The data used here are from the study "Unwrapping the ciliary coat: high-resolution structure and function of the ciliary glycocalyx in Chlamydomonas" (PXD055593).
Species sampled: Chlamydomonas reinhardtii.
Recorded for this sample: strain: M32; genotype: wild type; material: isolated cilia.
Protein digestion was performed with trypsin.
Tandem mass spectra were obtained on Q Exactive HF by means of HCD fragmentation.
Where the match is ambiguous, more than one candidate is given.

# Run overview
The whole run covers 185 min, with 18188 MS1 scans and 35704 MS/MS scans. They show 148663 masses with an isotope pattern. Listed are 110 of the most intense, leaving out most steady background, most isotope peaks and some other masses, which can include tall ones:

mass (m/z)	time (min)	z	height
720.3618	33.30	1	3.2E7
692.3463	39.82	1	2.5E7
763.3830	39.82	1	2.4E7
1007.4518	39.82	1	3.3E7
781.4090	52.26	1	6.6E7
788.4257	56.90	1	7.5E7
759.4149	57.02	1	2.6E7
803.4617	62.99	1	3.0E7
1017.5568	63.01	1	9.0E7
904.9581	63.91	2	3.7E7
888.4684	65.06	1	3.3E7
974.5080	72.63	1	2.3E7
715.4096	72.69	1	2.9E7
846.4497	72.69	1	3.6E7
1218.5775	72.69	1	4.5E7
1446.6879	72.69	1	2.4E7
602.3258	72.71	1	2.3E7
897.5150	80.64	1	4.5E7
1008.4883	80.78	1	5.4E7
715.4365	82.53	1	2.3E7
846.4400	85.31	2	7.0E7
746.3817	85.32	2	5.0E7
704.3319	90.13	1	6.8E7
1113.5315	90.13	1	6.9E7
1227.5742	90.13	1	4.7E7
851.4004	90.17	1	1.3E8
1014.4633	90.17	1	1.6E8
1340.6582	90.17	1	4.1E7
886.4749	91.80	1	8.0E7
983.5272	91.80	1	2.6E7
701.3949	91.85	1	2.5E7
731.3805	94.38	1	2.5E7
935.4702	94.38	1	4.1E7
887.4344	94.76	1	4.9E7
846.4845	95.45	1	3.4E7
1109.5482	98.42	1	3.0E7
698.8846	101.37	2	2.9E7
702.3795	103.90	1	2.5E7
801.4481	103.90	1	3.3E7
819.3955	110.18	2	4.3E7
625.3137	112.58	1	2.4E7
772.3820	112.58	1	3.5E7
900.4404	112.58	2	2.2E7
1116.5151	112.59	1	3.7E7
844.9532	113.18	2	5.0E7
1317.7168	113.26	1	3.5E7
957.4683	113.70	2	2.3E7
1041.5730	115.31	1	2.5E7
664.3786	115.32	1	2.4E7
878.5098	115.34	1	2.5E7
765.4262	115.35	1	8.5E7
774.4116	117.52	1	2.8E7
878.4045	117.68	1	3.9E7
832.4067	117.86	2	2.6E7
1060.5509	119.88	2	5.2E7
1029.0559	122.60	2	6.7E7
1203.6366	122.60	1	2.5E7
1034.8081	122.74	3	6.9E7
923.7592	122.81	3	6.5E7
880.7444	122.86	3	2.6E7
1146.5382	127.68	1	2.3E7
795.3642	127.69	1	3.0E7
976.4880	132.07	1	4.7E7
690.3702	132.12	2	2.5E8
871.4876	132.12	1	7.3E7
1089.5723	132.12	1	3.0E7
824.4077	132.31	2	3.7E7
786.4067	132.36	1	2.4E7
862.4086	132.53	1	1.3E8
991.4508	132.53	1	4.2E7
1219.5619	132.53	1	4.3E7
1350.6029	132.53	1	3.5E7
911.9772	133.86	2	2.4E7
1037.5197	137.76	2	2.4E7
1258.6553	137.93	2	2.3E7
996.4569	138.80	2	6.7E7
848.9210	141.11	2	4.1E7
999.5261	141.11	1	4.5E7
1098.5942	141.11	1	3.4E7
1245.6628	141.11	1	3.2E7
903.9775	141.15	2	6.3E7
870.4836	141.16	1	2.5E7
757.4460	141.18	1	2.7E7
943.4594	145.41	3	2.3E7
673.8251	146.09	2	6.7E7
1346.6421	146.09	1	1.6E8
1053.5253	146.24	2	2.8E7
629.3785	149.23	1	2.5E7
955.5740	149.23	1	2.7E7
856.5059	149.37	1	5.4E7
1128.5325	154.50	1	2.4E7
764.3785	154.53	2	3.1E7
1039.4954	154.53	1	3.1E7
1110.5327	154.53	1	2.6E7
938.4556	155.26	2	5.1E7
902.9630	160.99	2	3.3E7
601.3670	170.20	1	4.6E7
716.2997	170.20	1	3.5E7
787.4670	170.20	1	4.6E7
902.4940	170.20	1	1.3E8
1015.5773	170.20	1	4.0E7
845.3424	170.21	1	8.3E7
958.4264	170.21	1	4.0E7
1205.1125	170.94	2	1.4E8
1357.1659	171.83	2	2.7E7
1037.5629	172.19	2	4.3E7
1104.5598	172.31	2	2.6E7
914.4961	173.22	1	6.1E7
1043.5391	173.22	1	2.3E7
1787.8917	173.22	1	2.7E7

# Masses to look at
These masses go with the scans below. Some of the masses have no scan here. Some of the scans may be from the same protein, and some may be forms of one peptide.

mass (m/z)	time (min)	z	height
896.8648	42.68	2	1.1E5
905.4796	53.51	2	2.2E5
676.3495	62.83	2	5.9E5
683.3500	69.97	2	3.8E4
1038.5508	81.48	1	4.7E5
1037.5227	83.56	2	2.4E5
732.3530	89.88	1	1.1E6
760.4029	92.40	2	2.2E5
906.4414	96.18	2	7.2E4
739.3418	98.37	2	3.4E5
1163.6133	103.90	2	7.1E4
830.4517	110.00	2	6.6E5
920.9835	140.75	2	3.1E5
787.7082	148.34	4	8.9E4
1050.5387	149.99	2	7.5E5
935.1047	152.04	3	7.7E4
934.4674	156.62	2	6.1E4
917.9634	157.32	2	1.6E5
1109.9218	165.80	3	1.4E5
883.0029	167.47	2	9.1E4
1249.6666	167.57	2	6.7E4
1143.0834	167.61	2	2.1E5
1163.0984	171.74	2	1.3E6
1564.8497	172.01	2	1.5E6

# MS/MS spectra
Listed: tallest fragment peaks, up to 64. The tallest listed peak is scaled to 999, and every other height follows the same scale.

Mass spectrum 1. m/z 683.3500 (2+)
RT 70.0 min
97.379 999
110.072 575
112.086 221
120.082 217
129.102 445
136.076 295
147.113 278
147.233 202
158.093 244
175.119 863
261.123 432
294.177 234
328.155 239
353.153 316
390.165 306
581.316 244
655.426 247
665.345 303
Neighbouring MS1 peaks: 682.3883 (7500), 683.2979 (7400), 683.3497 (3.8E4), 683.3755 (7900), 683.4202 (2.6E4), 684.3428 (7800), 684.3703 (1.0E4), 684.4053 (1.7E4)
Assignments: -
Best candidate: unidentified

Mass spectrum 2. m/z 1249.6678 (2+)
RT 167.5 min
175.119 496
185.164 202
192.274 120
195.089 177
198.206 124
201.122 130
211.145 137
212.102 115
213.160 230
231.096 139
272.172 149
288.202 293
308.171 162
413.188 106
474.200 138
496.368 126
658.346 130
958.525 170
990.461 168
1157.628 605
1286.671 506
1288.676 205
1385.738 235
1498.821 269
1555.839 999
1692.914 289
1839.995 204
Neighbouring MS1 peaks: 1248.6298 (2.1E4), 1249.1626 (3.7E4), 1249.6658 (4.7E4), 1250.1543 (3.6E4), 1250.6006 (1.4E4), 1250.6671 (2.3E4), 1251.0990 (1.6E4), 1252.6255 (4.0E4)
Assignments: 175.119: y1 | 288.202: y2 | 958.525: y9 | 1157.628: y12 | 1286.671: y13 | 1385.738: y14 | 1498.821: y15 | 1555.839: y16 | 1692.914: y17 | 213.160: b2 | 658.346: b6 | 185.164: a2 | 195.089: int HG | 231.096: int TE | 308.171: int HGL
Best candidate: VLTESQFHGLVEGAAAALTQGELR as its M+1 isotope (prob. 90%)
From: Central apparatus associated protein C1a-86 (CHLRE_02g112100v5, Q45QX3)

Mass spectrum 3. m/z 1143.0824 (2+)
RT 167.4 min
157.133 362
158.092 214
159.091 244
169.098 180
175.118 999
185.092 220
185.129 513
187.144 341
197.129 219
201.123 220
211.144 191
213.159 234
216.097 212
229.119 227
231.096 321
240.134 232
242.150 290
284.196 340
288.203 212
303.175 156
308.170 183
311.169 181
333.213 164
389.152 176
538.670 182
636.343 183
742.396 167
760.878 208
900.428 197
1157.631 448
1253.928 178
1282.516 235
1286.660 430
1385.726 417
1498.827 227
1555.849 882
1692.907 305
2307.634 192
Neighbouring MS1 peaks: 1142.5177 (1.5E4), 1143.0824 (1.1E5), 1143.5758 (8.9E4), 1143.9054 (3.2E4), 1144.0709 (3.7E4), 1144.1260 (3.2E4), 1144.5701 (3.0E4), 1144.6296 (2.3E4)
Assignments: 175.118: y1 | 288.203: y2 | 1157.631: y12 | 1286.660: y13 | 1385.726: y14 | 1498.827: y15 | 1555.849: y16 | 1692.907: y17 | 231.096: b2 | 900.428: b8 | 158.092: y1-NH3 | 157.133: int AL-CO | 185.129: int AL | 201.123: int VE-CO | 213.159: int LV | 216.097: int SQ | 229.119: int VE | 308.170: int HGL
Best candidate: TESQFHGLVEGAAAALTQGELR (prob. 90%)
From: Central apparatus associated protein C1a-86 (CHLRE_02g112100v5, Q45QX3)

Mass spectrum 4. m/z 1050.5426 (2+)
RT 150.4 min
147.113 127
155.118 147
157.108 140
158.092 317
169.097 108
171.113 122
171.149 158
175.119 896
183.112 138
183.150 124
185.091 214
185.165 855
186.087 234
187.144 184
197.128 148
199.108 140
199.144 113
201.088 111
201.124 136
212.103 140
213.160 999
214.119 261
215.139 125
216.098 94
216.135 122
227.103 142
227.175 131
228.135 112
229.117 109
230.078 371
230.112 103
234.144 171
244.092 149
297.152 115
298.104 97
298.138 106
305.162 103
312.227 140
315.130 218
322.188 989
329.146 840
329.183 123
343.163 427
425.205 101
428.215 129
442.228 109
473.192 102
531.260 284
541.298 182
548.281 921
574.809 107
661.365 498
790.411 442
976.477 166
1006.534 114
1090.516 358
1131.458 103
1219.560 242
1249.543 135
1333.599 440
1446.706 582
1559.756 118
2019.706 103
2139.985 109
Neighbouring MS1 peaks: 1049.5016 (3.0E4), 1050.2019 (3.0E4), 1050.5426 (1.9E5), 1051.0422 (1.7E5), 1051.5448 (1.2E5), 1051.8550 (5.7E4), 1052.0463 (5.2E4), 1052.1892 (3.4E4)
Assignments: 175.119: y1 | 322.188: y2 | 548.281: y4 | 661.365: y5 | 790.411: y6 | 976.477: y8 | 1090.516: y9 | 1219.560: y10 | 1333.599: y11 | 1559.756: y13 | 213.160: b2 | 312.227: b3 | 541.298: b5 | 157.108: y1-H2O | 158.092: y1-NH3 | 305.162: y2-NH3 | 531.260: y4-NH3 | 185.165: a2 | 171.149: int VV-CO | 186.087: int NA | 199.108: int PE-CO | 199.144: int VV | 201.124: int DI-CO | 214.119: int VN | 216.098: int NE-CO | 227.103: int PE | 227.175: int IL | 228.135: int LN | 229.117: int DI | 230.078: int ND | 244.092: int NE | 315.130: int ENA | 329.146: int VND | 343.163: int NDI | 428.215: int VVND | 442.228: int VNDI
Best candidate: IVVNDILNENADELPEFR (prob. 99%)
From: Intraflagellar transport protein 80 (CHLRE_03g204150v5, A5Z0S9)

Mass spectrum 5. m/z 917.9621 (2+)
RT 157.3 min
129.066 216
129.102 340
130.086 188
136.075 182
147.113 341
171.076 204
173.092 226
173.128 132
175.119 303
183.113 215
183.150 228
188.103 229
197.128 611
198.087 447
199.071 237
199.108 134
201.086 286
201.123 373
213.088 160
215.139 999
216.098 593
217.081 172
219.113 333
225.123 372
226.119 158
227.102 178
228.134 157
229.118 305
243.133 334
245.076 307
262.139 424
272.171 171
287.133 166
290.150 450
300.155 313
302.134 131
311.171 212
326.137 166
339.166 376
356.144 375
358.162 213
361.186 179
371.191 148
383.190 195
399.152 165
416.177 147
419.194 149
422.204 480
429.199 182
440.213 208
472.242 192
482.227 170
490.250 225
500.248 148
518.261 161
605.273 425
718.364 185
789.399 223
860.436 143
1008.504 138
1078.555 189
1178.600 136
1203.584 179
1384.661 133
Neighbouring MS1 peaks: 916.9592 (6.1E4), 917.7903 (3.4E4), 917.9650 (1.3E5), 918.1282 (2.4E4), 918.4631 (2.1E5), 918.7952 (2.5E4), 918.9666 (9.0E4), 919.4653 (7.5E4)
Assignments: 147.113: y1 | 262.139: y2 | 490.250: y4 | 605.273: y5 | 718.364: y6 | 789.399: y7 | 860.436: y8 | 243.133: b2 | 129.102: y1-H2O | 130.086: y1-NH3 | 472.242: y4-H2O | 422.204: y8-NH3(2+) | 225.123: b2-H2O | 339.166: b3-H2O | 440.213: b4-H2O | 215.139: a2 | 287.133: int NTA | 290.150: int AFA | 300.155: int AEV | 302.134: int TAE | 358.162: int IDE | 361.186: int AFAA | 371.191: int AEVA | 416.177: int NTAE | 429.199: int AIDE
Best candidate: ELNTAEVAFAAIDEVDK (prob. 99%)
From: Intraflagellar transport protein 80 (CHLRE_03g204150v5, A5Z0S9)

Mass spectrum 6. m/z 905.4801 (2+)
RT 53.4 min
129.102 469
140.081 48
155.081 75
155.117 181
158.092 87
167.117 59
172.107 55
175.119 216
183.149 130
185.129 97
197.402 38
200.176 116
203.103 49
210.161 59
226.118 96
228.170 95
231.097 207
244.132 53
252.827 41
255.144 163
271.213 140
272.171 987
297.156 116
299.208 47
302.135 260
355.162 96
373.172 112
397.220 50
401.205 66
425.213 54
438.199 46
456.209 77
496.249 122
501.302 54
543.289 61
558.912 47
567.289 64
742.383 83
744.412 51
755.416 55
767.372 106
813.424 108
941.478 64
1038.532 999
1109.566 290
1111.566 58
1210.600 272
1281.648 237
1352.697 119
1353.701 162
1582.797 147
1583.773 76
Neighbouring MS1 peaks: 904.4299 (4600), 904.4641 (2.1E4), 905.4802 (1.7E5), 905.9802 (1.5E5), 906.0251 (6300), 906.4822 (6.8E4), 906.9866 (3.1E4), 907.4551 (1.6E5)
Assignments: 175.119: y1 | 272.171: y2 | 543.289: y5 | 742.383: y8 | 813.424: y9 | 941.478: y11 | 1038.532: y12 | 1109.566: y13 | 1281.648: y15 | 1352.697: y16 | 228.170: b2 | 158.092: y1-NH3 | 255.144: y2-NH3 | 210.161: b2-H2O | 200.176: a2 | 155.081: int PG | 203.103: int TE-CO | 226.118: int APG | 231.097: int TE | 297.156: int APGA | 302.135: int TEA | 373.172: int TEAA | 401.205: int VTEA | 425.213: int PGAAGA | 1353.701: y16 M+1
Best candidate: KVTEAATAPGAAGAAAAEPR (prob. 99%)
From: Dynein regulatory complex subunit 7 (CHLRE_14g612700v5, A0A2K3CXC4)

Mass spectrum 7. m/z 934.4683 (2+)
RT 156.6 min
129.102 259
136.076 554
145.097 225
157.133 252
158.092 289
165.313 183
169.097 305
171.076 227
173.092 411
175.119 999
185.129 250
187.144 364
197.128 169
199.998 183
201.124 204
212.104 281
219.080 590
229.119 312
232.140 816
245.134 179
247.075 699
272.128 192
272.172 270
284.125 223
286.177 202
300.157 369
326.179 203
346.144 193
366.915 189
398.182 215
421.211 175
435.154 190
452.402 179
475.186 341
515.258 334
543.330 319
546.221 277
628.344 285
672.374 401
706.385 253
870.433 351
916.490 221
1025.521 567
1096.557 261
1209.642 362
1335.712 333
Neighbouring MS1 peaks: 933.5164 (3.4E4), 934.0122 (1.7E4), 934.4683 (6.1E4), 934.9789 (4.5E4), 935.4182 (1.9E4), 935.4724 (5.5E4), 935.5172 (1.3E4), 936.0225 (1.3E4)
Assignments: 175.119: y1 | 232.140: y2 | 515.258: y5 | 628.344: y6 | 1025.521: y9 | 1096.557: y10 | 1209.642: y11 | 247.075: b2 | 346.144: b3 | 475.186: b4 | 546.221: b5 | 158.092: y1-NH3 | 219.080: a2 | 157.133: int AL-CO | 169.097: int AP | 185.129: int AL | 201.124: int VE-CO | 229.119: int VE | 284.125: int PAD | 300.157: int VEA | 398.182: int PYH | 136.076: imm(Y)
Best candidate: DMVEALLAPYHLPADGR (prob. 99%)
From: Uncharacterized protein (CHLRE_16g658900v5, A0A2K3CTE7)

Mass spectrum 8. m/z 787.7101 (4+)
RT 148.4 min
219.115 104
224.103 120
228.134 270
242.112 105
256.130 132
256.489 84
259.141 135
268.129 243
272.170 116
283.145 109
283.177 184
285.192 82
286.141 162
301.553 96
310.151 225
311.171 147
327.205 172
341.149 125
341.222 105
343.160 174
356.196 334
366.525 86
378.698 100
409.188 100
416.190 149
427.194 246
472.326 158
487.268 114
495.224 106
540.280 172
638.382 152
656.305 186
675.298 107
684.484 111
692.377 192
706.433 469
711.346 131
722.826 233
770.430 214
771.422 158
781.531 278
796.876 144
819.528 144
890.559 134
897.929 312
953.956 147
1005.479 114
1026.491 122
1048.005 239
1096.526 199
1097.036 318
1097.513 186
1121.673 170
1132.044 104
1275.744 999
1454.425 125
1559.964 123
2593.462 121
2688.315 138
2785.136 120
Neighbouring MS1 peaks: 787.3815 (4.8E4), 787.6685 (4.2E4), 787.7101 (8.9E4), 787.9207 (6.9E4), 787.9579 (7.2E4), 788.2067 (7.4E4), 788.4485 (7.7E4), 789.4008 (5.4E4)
Assignments: 472.326: y4 | 684.484: y6 | 781.531: y7 | 1121.673: y10 | 1275.744: y12 | 638.382: y12(2+) | 310.151: b3 | 711.346: b7 | 283.177: int GKP | 285.192: int VGK | 327.205: int VQV | 341.149: int PNE | 343.160: int DVQ | 495.224: int PGPNE
Best candidate: ATHTDGKPLLLDVQVVGKPGPNEPVIAILR (prob. 60%)
From: TmcB/TmcC TPR repeats domain-containing protein (CHLRE_01g004124v5, A0A2K3E4X8), if the peptide is right

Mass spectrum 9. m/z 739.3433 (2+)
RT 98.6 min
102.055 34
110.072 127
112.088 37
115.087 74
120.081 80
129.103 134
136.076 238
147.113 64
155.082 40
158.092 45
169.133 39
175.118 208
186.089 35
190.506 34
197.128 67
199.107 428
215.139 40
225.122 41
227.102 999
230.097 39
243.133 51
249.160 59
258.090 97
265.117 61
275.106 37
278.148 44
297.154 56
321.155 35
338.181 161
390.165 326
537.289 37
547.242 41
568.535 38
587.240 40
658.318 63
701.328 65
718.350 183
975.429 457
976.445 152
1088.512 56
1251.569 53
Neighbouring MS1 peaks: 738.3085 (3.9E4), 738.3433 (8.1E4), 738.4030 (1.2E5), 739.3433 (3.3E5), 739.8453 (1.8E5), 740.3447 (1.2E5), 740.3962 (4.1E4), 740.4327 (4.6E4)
Assignments: 175.118: y1 | 338.181: y2 | 718.350: y6 | 975.429: y8 | 1088.512: y9 | 1251.569: y10 | 227.102: b2 | 390.165: b3 | 158.092: y1-NH3 | 321.155: y2-NH3 | 547.242: y4-NH3 | 701.328: y6-NH3 | 199.107: a2 | 155.082: int PG | 230.097: int PC[Carbamidomethyl]-CO | 258.090: int PC[Carbamidomethyl] | 102.055: imm(E) | 112.088: imm(R-NH3) | 136.076: imm(Y)
Best candidate: PEYLPC[Carbamidomethyl]PGPEYR (prob. 99%)
From: TmcB/TmcC TPR repeats domain-containing protein (CHLRE_01g004124v5, A0A2K3E4X8)

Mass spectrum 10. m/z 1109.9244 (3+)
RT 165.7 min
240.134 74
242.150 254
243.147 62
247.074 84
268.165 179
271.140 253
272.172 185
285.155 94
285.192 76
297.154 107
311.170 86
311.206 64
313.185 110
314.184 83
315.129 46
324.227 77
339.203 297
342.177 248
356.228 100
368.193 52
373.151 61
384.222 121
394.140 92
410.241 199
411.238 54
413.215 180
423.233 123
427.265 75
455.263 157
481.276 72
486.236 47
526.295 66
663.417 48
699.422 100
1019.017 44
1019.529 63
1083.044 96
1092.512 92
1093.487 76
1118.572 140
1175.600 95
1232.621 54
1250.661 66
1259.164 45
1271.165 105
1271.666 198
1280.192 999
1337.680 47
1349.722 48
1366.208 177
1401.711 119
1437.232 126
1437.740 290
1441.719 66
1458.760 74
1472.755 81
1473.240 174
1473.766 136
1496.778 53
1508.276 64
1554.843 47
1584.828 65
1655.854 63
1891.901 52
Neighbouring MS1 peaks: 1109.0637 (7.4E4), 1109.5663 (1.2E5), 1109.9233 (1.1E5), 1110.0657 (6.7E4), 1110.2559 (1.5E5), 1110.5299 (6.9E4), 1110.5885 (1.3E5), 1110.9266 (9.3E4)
Assignments: 272.172: y2 | 699.422: y6 | 1458.760: y15 | 1019.017: y20(2+) | 1083.044: y21(2+) | 1118.572: y22(2+) | 1280.192: y25(2+) | 1337.680: y26(2+) | 1366.208: y27(2+) | 1401.711: y28(2+) | 1437.232: y29(2+) | 1472.755: y30(2+) | 1508.276: y31(2+) | 242.150: b3 | 313.185: b4 | 384.222: b5 | 455.263: b6 | 526.295: b7 | 411.238: y3-NH3 | 1441.719: y15-NH3 | 1271.165: y25-H2O(2+) | 1271.666: y25-NH3(2+) | 285.192: a4 | 356.228: a5 | 427.265: a6 | 271.140: int GAAA | 285.155: int AAAA | 315.129: int AAGD | 324.227: int PLL | 1437.740: y29(2+) M+1
Best candidate: LGAAAAAAGDPLLAQQSSYLSAASATAAEALSRPR (prob. 90%)
From: Central apparatus associated protein C1a-86 (CHLRE_02g112100v5, Q45QX3)

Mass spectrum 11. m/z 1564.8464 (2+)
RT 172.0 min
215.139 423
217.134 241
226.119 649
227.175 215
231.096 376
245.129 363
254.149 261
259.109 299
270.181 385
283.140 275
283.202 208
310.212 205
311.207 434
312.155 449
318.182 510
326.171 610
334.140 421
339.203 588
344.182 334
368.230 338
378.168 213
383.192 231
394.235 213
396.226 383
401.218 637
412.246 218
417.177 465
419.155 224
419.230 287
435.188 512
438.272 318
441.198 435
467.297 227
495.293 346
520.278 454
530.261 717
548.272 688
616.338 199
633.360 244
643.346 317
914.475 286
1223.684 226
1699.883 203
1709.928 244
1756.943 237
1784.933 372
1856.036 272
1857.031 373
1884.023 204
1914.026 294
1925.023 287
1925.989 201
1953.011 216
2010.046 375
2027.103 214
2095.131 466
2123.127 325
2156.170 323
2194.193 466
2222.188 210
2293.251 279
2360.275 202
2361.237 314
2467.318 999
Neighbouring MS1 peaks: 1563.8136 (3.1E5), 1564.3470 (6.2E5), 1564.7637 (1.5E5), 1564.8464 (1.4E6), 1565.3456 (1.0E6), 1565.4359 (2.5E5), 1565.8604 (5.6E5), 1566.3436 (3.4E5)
Assignments: 1709.928: y18 | 1857.031: y19 | 1914.026: y20 | 2027.103: y21 | 2156.170: y22 | 2467.318: y25 | 215.139: b2 | 344.182: b3 | 548.272: b5 | 1784.933: b16 | 1884.023: b17 | 326.171: b3-H2O | 530.261: b5-H2O | 643.346: b6-H2O | 520.278: a5 | 1856.036: a17 | 226.119: int GPA | 270.181: int GLV | 283.140: int GPAG | 310.212: int IPV | 312.155: int PVD | 318.182: int FGI | 334.140: int EFG | 339.203: int PAGL | 378.168: int TEF | 435.188: int TEFG | 438.272: int PAGLV | 441.198: int PVDE
Best candidate: LTEFGIPVDELGFRPLVTNTSTGPAGLVVGA as its M+1 isotope (prob. 90%)
From: Dynein regulatory complex subunit 4 (DRC4, Q7XJ96)

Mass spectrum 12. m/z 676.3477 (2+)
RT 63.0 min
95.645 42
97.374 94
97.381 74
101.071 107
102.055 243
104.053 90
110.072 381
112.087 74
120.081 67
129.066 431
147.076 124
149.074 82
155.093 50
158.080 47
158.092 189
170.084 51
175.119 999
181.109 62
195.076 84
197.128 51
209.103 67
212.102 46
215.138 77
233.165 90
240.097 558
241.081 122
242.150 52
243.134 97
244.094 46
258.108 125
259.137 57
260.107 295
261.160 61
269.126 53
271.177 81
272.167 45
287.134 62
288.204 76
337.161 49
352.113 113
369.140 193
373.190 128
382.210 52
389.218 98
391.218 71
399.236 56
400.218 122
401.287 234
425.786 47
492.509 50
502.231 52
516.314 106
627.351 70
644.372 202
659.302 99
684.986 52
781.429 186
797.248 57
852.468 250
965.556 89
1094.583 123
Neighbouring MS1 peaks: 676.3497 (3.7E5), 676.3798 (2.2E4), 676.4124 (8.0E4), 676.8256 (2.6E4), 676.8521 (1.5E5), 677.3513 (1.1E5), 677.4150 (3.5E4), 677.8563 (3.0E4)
Assignments: 175.119: y1 | 288.204: y2 | 401.287: y3 | 516.314: y4 | 644.372: y5 | 781.429: y6 | 391.218: y6(2+) | 852.468: y7 | 965.556: y8 | 258.108: b2 | 158.092: y1-NH3 | 271.177: y2-NH3 | 627.351: y5-NH3 | 382.210: y6-H2O(2+) | 240.097: b2-H2O | 241.081: b2-NH3 | 369.140: b3-H2O | 102.055: a1 | 181.109: int AH-CO | 209.103: int AH | 215.138: int EL-CO | 243.134: int EL | 244.094: int QD | 337.161: int AHQ | 101.071: imm(Q) | 110.072: imm(H) | 112.087: imm(R-NH3)
Best candidate: EQELAHQDIIR (prob. 90%)
From: Dynein regulatory complex subunit 4 (DRC4, Q7XJ96)

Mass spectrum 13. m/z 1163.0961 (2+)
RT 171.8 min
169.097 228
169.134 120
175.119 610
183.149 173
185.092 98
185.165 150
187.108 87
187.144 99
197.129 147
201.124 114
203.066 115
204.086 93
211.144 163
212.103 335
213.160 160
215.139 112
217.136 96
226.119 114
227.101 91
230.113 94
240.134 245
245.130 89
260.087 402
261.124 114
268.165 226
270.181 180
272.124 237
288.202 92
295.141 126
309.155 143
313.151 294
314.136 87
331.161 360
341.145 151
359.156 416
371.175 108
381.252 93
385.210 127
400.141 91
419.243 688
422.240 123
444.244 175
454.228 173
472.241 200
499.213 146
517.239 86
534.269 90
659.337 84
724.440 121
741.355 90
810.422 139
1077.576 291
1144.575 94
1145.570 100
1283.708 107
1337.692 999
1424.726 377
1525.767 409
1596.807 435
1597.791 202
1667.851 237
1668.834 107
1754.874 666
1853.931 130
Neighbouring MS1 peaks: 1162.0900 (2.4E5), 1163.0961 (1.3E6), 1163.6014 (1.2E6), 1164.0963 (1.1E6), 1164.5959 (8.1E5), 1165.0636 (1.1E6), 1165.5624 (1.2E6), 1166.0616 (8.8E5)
Assignments: 175.119: y1 | 288.202: y2 | 419.243: y3 | 534.269: y4 | 810.422: y6 | 1077.576: y9 | 1337.692: y11 | 1424.726: y12 | 1525.767: y13 | 1596.807: y14 | 1667.851: y15 | 1754.874: y16 | 1853.931: y17 | 203.066: b2 | 260.087: b3 | 359.156: b4 | 472.241: b5 | 517.239: y4-NH3 | 341.145: b4-H2O | 454.228: b5-H2O | 331.161: a4 | 444.244: a5 | 169.097: int PA | 185.092: int SP | 185.165: int VL-CO | 187.108: int VS | 212.103: int SAA-H2O | 213.160: int VL | 217.136: int MI-CO | 230.113: int SAA | 245.130: int MI | 261.124: int PY | 268.165: int PAV | 270.181: int GVL | 272.124: int DGV | 381.252: int PAVL | 385.210: int DGVL | 659.337: int PAVLYD
Best candidate: SDGVLVSAATSPYPAVLYDMIR (prob. 99%)
From: Intraflagellar transport protein 80 (CHLRE_03g204150v5, A5Z0S9)

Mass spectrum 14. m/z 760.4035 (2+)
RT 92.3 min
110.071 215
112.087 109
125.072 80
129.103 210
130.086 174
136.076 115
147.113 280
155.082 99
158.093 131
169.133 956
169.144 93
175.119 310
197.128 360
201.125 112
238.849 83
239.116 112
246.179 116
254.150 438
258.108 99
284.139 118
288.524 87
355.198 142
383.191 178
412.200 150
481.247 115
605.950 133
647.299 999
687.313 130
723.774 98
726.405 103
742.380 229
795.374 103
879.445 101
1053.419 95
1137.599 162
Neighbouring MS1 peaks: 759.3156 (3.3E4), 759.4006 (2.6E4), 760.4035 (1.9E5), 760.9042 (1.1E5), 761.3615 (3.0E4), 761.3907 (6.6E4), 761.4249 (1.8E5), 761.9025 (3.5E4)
Assignments: 147.113: y1 | 246.179: y2 | 726.405: y6 | 1137.599: y9 | 197.128: b2 | 254.150: b3 | 383.191: b4 | 129.103: y1-H2O | 130.086: y1-NH3 | 355.198: y6-NH3(2+) | 169.133: a2 | 284.139: int PW | 110.071: imm(H)
Best candidate: PVGEPWQHTLEVK (prob. 99%)
From: Intraflagellar transport protein 80 (CHLRE_03g204150v5, A5Z0S9)

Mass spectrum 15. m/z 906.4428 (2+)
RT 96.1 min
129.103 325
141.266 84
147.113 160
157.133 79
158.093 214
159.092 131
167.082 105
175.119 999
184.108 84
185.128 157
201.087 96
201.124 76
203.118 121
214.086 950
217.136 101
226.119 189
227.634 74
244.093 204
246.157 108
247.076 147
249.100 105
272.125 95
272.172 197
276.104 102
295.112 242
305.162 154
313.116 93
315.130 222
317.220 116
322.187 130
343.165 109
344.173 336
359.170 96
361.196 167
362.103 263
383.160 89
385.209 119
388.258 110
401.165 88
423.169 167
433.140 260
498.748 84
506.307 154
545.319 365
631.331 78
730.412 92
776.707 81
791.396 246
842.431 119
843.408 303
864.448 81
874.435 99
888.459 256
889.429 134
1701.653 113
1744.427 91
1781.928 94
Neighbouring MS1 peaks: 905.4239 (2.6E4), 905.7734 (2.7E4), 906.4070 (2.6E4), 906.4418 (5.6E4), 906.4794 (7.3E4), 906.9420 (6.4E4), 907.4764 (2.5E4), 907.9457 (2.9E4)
Assignments: 147.113: y1 | 317.220: y3 | 388.258: y4 | 730.412: y7 | 295.112: b2 | 423.169: b3 | 129.103: y1-H2O | 359.170: b3-CH4SO | 874.435: precursor-CH4SO(2+)
Best candidate: FM[Oxidation]QMNESVVVDQAAVK (prob. 90%)
From: Intraflagellar transport protein 80 (CHLRE_03g204150v5, A5Z0S9)

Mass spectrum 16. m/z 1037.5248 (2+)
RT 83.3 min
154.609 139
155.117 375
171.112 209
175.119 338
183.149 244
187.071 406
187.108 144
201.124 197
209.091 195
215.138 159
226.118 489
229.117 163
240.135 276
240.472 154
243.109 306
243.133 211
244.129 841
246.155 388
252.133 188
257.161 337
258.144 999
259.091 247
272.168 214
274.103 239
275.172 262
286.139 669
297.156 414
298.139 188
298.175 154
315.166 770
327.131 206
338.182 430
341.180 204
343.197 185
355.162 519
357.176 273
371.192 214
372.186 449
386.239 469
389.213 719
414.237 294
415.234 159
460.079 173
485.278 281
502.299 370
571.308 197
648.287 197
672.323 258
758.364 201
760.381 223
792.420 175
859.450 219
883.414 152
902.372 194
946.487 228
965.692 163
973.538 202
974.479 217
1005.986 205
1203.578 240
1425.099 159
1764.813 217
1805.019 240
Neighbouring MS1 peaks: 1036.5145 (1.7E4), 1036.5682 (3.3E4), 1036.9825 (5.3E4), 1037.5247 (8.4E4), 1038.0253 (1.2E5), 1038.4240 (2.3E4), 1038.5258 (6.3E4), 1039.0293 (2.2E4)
Assignments: 275.172: y2 | 389.213: y3 | 502.299: y4 | 760.381: y6 | 859.450: y7 | 946.487: y8 | 1203.578: y11 | 244.129: b2 | 315.166: b3 | 414.237: b4 | 485.278: b5 | 758.364: b8 | 257.161: y2-H2O | 258.144: y2-NH3 | 372.186: y3-NH3 | 226.118: b2-H2O | 297.156: b3-H2O | 298.139: b3-NH3 | 386.239: a4 | 274.103: int TGD | 286.139: int DAV | 343.197: int AVAT | 357.176: int ELN | 371.192: int IEGA
Best candidate: KDAVATGDIEGASVEELNQK (prob. 98%)
From: Dynein regulatory complex subunit 4 (DRC4, Q7XJ96)

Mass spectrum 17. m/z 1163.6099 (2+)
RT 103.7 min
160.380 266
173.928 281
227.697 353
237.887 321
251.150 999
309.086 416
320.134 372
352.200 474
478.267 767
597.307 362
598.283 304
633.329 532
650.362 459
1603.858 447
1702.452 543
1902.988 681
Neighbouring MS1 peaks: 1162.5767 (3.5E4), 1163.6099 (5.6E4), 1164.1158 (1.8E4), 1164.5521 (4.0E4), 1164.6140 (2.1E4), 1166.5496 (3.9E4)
Assignments: 650.362: y6 | 633.329: y13(2+) | 1603.858: y17 | 1902.988: y20 | 251.150: b2 | 352.200: b3
Best candidate: LHTAPMAPVAAAYPAAAAPPPPSR as its M+1 isotope (prob. 85%)
From: TmcB/TmcC TPR repeats domain-containing protein (CHLRE_01g004124v5, A0A2K3E4X8)

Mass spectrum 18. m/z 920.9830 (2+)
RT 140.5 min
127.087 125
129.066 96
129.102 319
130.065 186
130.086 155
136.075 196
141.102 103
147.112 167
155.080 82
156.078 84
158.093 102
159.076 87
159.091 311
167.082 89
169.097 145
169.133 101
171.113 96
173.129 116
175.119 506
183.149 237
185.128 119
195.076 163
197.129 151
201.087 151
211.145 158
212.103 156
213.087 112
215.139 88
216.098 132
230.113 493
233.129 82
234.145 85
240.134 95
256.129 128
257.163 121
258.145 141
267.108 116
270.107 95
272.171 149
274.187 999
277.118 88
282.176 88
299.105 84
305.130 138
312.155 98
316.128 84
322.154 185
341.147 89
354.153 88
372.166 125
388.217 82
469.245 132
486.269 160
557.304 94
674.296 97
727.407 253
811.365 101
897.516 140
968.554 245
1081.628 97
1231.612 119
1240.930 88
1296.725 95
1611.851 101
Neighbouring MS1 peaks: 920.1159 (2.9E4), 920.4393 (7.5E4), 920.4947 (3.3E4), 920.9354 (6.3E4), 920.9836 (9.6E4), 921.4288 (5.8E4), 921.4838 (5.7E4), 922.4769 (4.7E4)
Assignments: 175.119: y1 | 274.187: y2 | 486.269: y4 | 557.304: y5 | 727.407: y7 | 897.516: y9 | 968.554: y10 | 1081.628: y11 | 1296.725: y13 | 1611.851: y15 | 230.113: b2 | 158.093: y1-NH3 | 257.163: y2-NH3 | 469.245: y4-NH3 | 212.103: b2-H2O | 213.087: b2-NH3 | 141.102: int AP-CO | 169.097: int AP | 171.113: int AV | 185.128: int LA | 216.098: int SQ | 312.155: int PDV | 316.128: int WE | 159.091: imm(W)
Best candidate: TQWESQLAAVGLAPDVR (prob. 99%)
From: Central apparatus associated protein C1a-86 (CHLRE_02g112100v5, Q45QX3)

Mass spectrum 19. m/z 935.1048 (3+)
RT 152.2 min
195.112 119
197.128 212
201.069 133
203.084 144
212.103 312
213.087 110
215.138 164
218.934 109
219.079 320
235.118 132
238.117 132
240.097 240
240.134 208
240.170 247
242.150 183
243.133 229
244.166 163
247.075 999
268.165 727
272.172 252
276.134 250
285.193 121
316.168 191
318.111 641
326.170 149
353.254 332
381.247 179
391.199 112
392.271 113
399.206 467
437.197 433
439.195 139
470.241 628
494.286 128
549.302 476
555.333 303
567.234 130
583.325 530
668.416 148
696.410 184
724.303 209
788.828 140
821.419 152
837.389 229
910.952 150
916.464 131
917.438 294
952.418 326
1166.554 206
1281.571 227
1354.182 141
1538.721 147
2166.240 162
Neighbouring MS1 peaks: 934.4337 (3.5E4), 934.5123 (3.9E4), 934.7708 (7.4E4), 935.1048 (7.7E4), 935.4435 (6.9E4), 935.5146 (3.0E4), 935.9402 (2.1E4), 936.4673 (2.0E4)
Assignments: 437.197: y3 | 724.303: y6 | 837.389: y7 | 952.418: y8 | 1166.554: y10 | 1281.571: y11 | 1538.721: y13 | 247.075: b2 | 318.111: b3 | 219.079: a2
Best candidate: MDAFQTAIEQQKEDTLDITADMMR as its M+2 isotope (prob. 85%)
From: Dynein regulatory complex protein 12 (CHLRE_03g156300v5, A0A2K3DW17)

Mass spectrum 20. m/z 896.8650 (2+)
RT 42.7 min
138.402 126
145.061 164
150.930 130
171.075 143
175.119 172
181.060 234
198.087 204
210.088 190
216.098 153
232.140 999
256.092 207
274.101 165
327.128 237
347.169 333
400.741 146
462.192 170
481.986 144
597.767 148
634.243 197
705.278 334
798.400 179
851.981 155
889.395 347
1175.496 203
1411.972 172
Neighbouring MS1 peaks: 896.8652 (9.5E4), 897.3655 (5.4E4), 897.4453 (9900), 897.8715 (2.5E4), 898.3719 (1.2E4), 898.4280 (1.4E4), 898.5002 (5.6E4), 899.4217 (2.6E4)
Assignments: 175.119: y1 | 232.140: y2 | 347.169: y3 | 462.192: y4 | 634.243: y6 | 705.278: y7 | 889.395: y9 | 1175.496: y13 | 274.101: b3 | 256.092: b3-H2O | 327.128: b4-H2O | 145.061: int SG | 198.087: int SGA-H2O | 216.098: int SGA
Best candidate: ESGASGEGGGDALAGDDDGR (prob. 90%)
From: TmcB/TmcC TPR repeats domain-containing protein (CHLRE_01g004124v5, A0A2K3E4X8)

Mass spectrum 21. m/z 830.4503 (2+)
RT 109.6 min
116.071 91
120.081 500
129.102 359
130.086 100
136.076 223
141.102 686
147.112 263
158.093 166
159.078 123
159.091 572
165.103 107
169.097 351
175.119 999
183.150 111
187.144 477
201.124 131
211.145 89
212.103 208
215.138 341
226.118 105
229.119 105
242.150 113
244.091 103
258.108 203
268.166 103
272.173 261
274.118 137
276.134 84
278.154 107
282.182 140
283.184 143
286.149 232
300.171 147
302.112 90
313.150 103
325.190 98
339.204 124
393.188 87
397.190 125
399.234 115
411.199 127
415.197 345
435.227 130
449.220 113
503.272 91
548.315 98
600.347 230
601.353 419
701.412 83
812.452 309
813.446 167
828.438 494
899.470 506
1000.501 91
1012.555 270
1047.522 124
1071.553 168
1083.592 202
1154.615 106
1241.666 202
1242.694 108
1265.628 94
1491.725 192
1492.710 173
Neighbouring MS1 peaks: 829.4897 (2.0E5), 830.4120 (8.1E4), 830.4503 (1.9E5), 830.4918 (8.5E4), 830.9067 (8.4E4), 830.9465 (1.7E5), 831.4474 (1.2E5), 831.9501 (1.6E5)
Assignments: 175.119: y1 | 828.438: y9 | 899.470: y10 | 1012.555: y11 | 1083.592: y12 | 1154.615: y13 | 1241.666: y14 | 215.138: b2 | 158.093: y1-NH3 | 187.144: a2 | 282.182: int IAP | 411.199: int PNAGA | 120.081: imm(F)
Best candidate: TLGFSAAIAPNAGAAATR (prob. 90%)
From: TmcB/TmcC TPR repeats domain-containing protein (CHLRE_01g004124v5, A0A2K3E4X8)

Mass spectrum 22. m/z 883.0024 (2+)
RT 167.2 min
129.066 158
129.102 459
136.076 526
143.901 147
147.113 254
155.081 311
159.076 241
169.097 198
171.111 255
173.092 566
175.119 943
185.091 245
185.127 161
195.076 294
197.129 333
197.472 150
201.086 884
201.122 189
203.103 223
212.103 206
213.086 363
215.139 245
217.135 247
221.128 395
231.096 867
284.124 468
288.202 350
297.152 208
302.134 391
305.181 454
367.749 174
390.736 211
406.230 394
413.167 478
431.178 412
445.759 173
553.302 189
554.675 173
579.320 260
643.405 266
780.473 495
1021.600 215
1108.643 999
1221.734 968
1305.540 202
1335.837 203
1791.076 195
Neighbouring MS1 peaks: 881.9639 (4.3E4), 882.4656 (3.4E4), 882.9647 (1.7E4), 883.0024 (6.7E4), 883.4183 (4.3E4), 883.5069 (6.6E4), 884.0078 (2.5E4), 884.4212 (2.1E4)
Assignments: 175.119: y1 | 288.202: y2 | 643.405: y5 | 780.473: y6 | 1021.600: y8 | 1108.643: y9 | 1221.734: y10 | 201.086: b2 | 302.134: b3 | 431.178: b4 | 445.759: y7-H2O(2+) | 284.124: b3-H2O | 413.167: b4-H2O | 173.092: a2 | 201.122: int LS | 203.103: int ET-CO | 213.086: int ET-H2O | 231.096: int ET
Best candidate: AETEILSLQHLLELR (prob. 99%)
From: Dynein regulatory complex protein 12 (CHLRE_03g156300v5, A0A2K3DW17)

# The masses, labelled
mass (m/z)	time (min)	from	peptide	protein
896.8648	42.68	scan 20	ESGASGEGGGDALAGDDDGR	TmcB/TmcC TPR repeats domain-containing protein (A0A2K3E4X8)
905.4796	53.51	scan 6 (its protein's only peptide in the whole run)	KVTEAATAPGAAGAAAAEPR	Dynein regulatory complex subunit 7 (A0A2K3CXC4) (rests on one peptide)
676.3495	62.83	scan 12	EQELAHQDIIR	DRC4
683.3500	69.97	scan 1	unknown	-
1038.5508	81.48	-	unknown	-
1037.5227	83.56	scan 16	KDAVATGDIEGASVEELNQK	DRC4
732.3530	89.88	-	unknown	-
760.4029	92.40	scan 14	PVGEPWQHTLEVK	Intraflagellar transport protein 80 (A5Z0S9)
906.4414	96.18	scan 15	FM[Oxidation]QMNESVVVDQAAVK	Intraflagellar transport protein 80 (A5Z0S9)
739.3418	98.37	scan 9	PEYLPC[Carbamidomethyl]PGPEYR	TmcB/TmcC TPR repeats domain-containing protein (A0A2K3E4X8)
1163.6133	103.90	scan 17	LHTAPMAPVAAAYPAAAAPPPPSR as its M+1 isotope	TmcB/TmcC TPR repeats domain-containing protein (A0A2K3E4X8)
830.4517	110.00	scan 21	TLGFSAAIAPNAGAAATR	TmcB/TmcC TPR repeats domain-containing protein (A0A2K3E4X8)
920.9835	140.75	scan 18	TQWESQLAAVGLAPDVR	Central apparatus associated protein C1a-86 (Q45QX3)
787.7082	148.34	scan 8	ATHTDGKPLLLDVQVVGKPGPNEPVIAILR (uncertain)	TmcB/TmcC TPR repeats domain-containing protein (A0A2K3E4X8), if the peptide is right
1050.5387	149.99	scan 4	IVVNDILNENADELPEFR	Intraflagellar transport protein 80 (A5Z0S9)
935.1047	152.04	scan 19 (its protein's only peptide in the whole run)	MDAFQTAIEQQKEDTLDITADMMR as its M+2 isotope	Dynein regulatory complex protein 12 (A0A2K3DW17) (rests on one peptide)
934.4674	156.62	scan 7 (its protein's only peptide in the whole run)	DMVEALLAPYHLPADGR	Uncharacterized protein (A0A2K3CTE7) (rests on one peptide)
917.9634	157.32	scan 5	ELNTAEVAFAAIDEVDK	Intraflagellar transport protein 80 (A5Z0S9)
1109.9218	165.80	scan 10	LGAAAAAAGDPLLAQQSSYLSAASATAAEALSRPR	Central apparatus associated protein C1a-86 (Q45QX3)
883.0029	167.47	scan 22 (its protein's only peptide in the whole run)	AETEILSLQHLLELR	Dynein regulatory complex protein 12 (A0A2K3DW17) (rests on one peptide)
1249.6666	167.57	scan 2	VLTESQFHGLVEGAAAALTQGELR as its M+1 isotope	Central apparatus associated protein C1a-86 (Q45QX3)
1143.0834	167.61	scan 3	TESQFHGLVEGAAAALTQGELR	Central apparatus associated protein C1a-86 (Q45QX3)
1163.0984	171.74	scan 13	SDGVLVSAATSPYPAVLYDMIR	Intraflagellar transport protein 80 (A5Z0S9)
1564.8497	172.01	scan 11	LTEFGIPVDELGFRPLVTNTSTGPAGLVVGA as its M+1 isotope	DRC4

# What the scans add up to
- Scans 2, 3, 10 and 18: 4 peptides of Central apparatus associated protein C1a-86 (CHLRE_02g112100v5, Q45QX3). These scans cover residues 117-151 and 239-279 of its 835 residues.
- Scans 4, 5, 13, 14 and 15: 5 peptides of Intraflagellar transport protein 80 (CHLRE_03g204150v5, A5Z0S9). These scans cover residues 317-334, 451-463, 571-592, 624-640 and 730-745 of its 765 residues.
- Scans 9, 17, 20 and 21: 4 peptides of TmcB/TmcC TPR repeats domain-containing protein (CHLRE_01g004124v5, A0A2K3E4X8). These scans cover residues 1306-1329, 2009-2026, 2042-2061 and 2282-2293 of its 2507 residues. Scan 8 may belong here too.
- Scans 11, 12 and 16: 3 peptides of Dynein regulatory complex subunit 4 (DRC4, Q7XJ96). These scans cover residues 14-33, 150-160 and 441-471 of its 471 residues.
- Scans 19 and 22: 2 peptides of Dynein regulatory complex protein 12 (CHLRE_03g156300v5, A0A2K3DW17). These scans cover residues 23-37 and 55-78 of its 167 residues.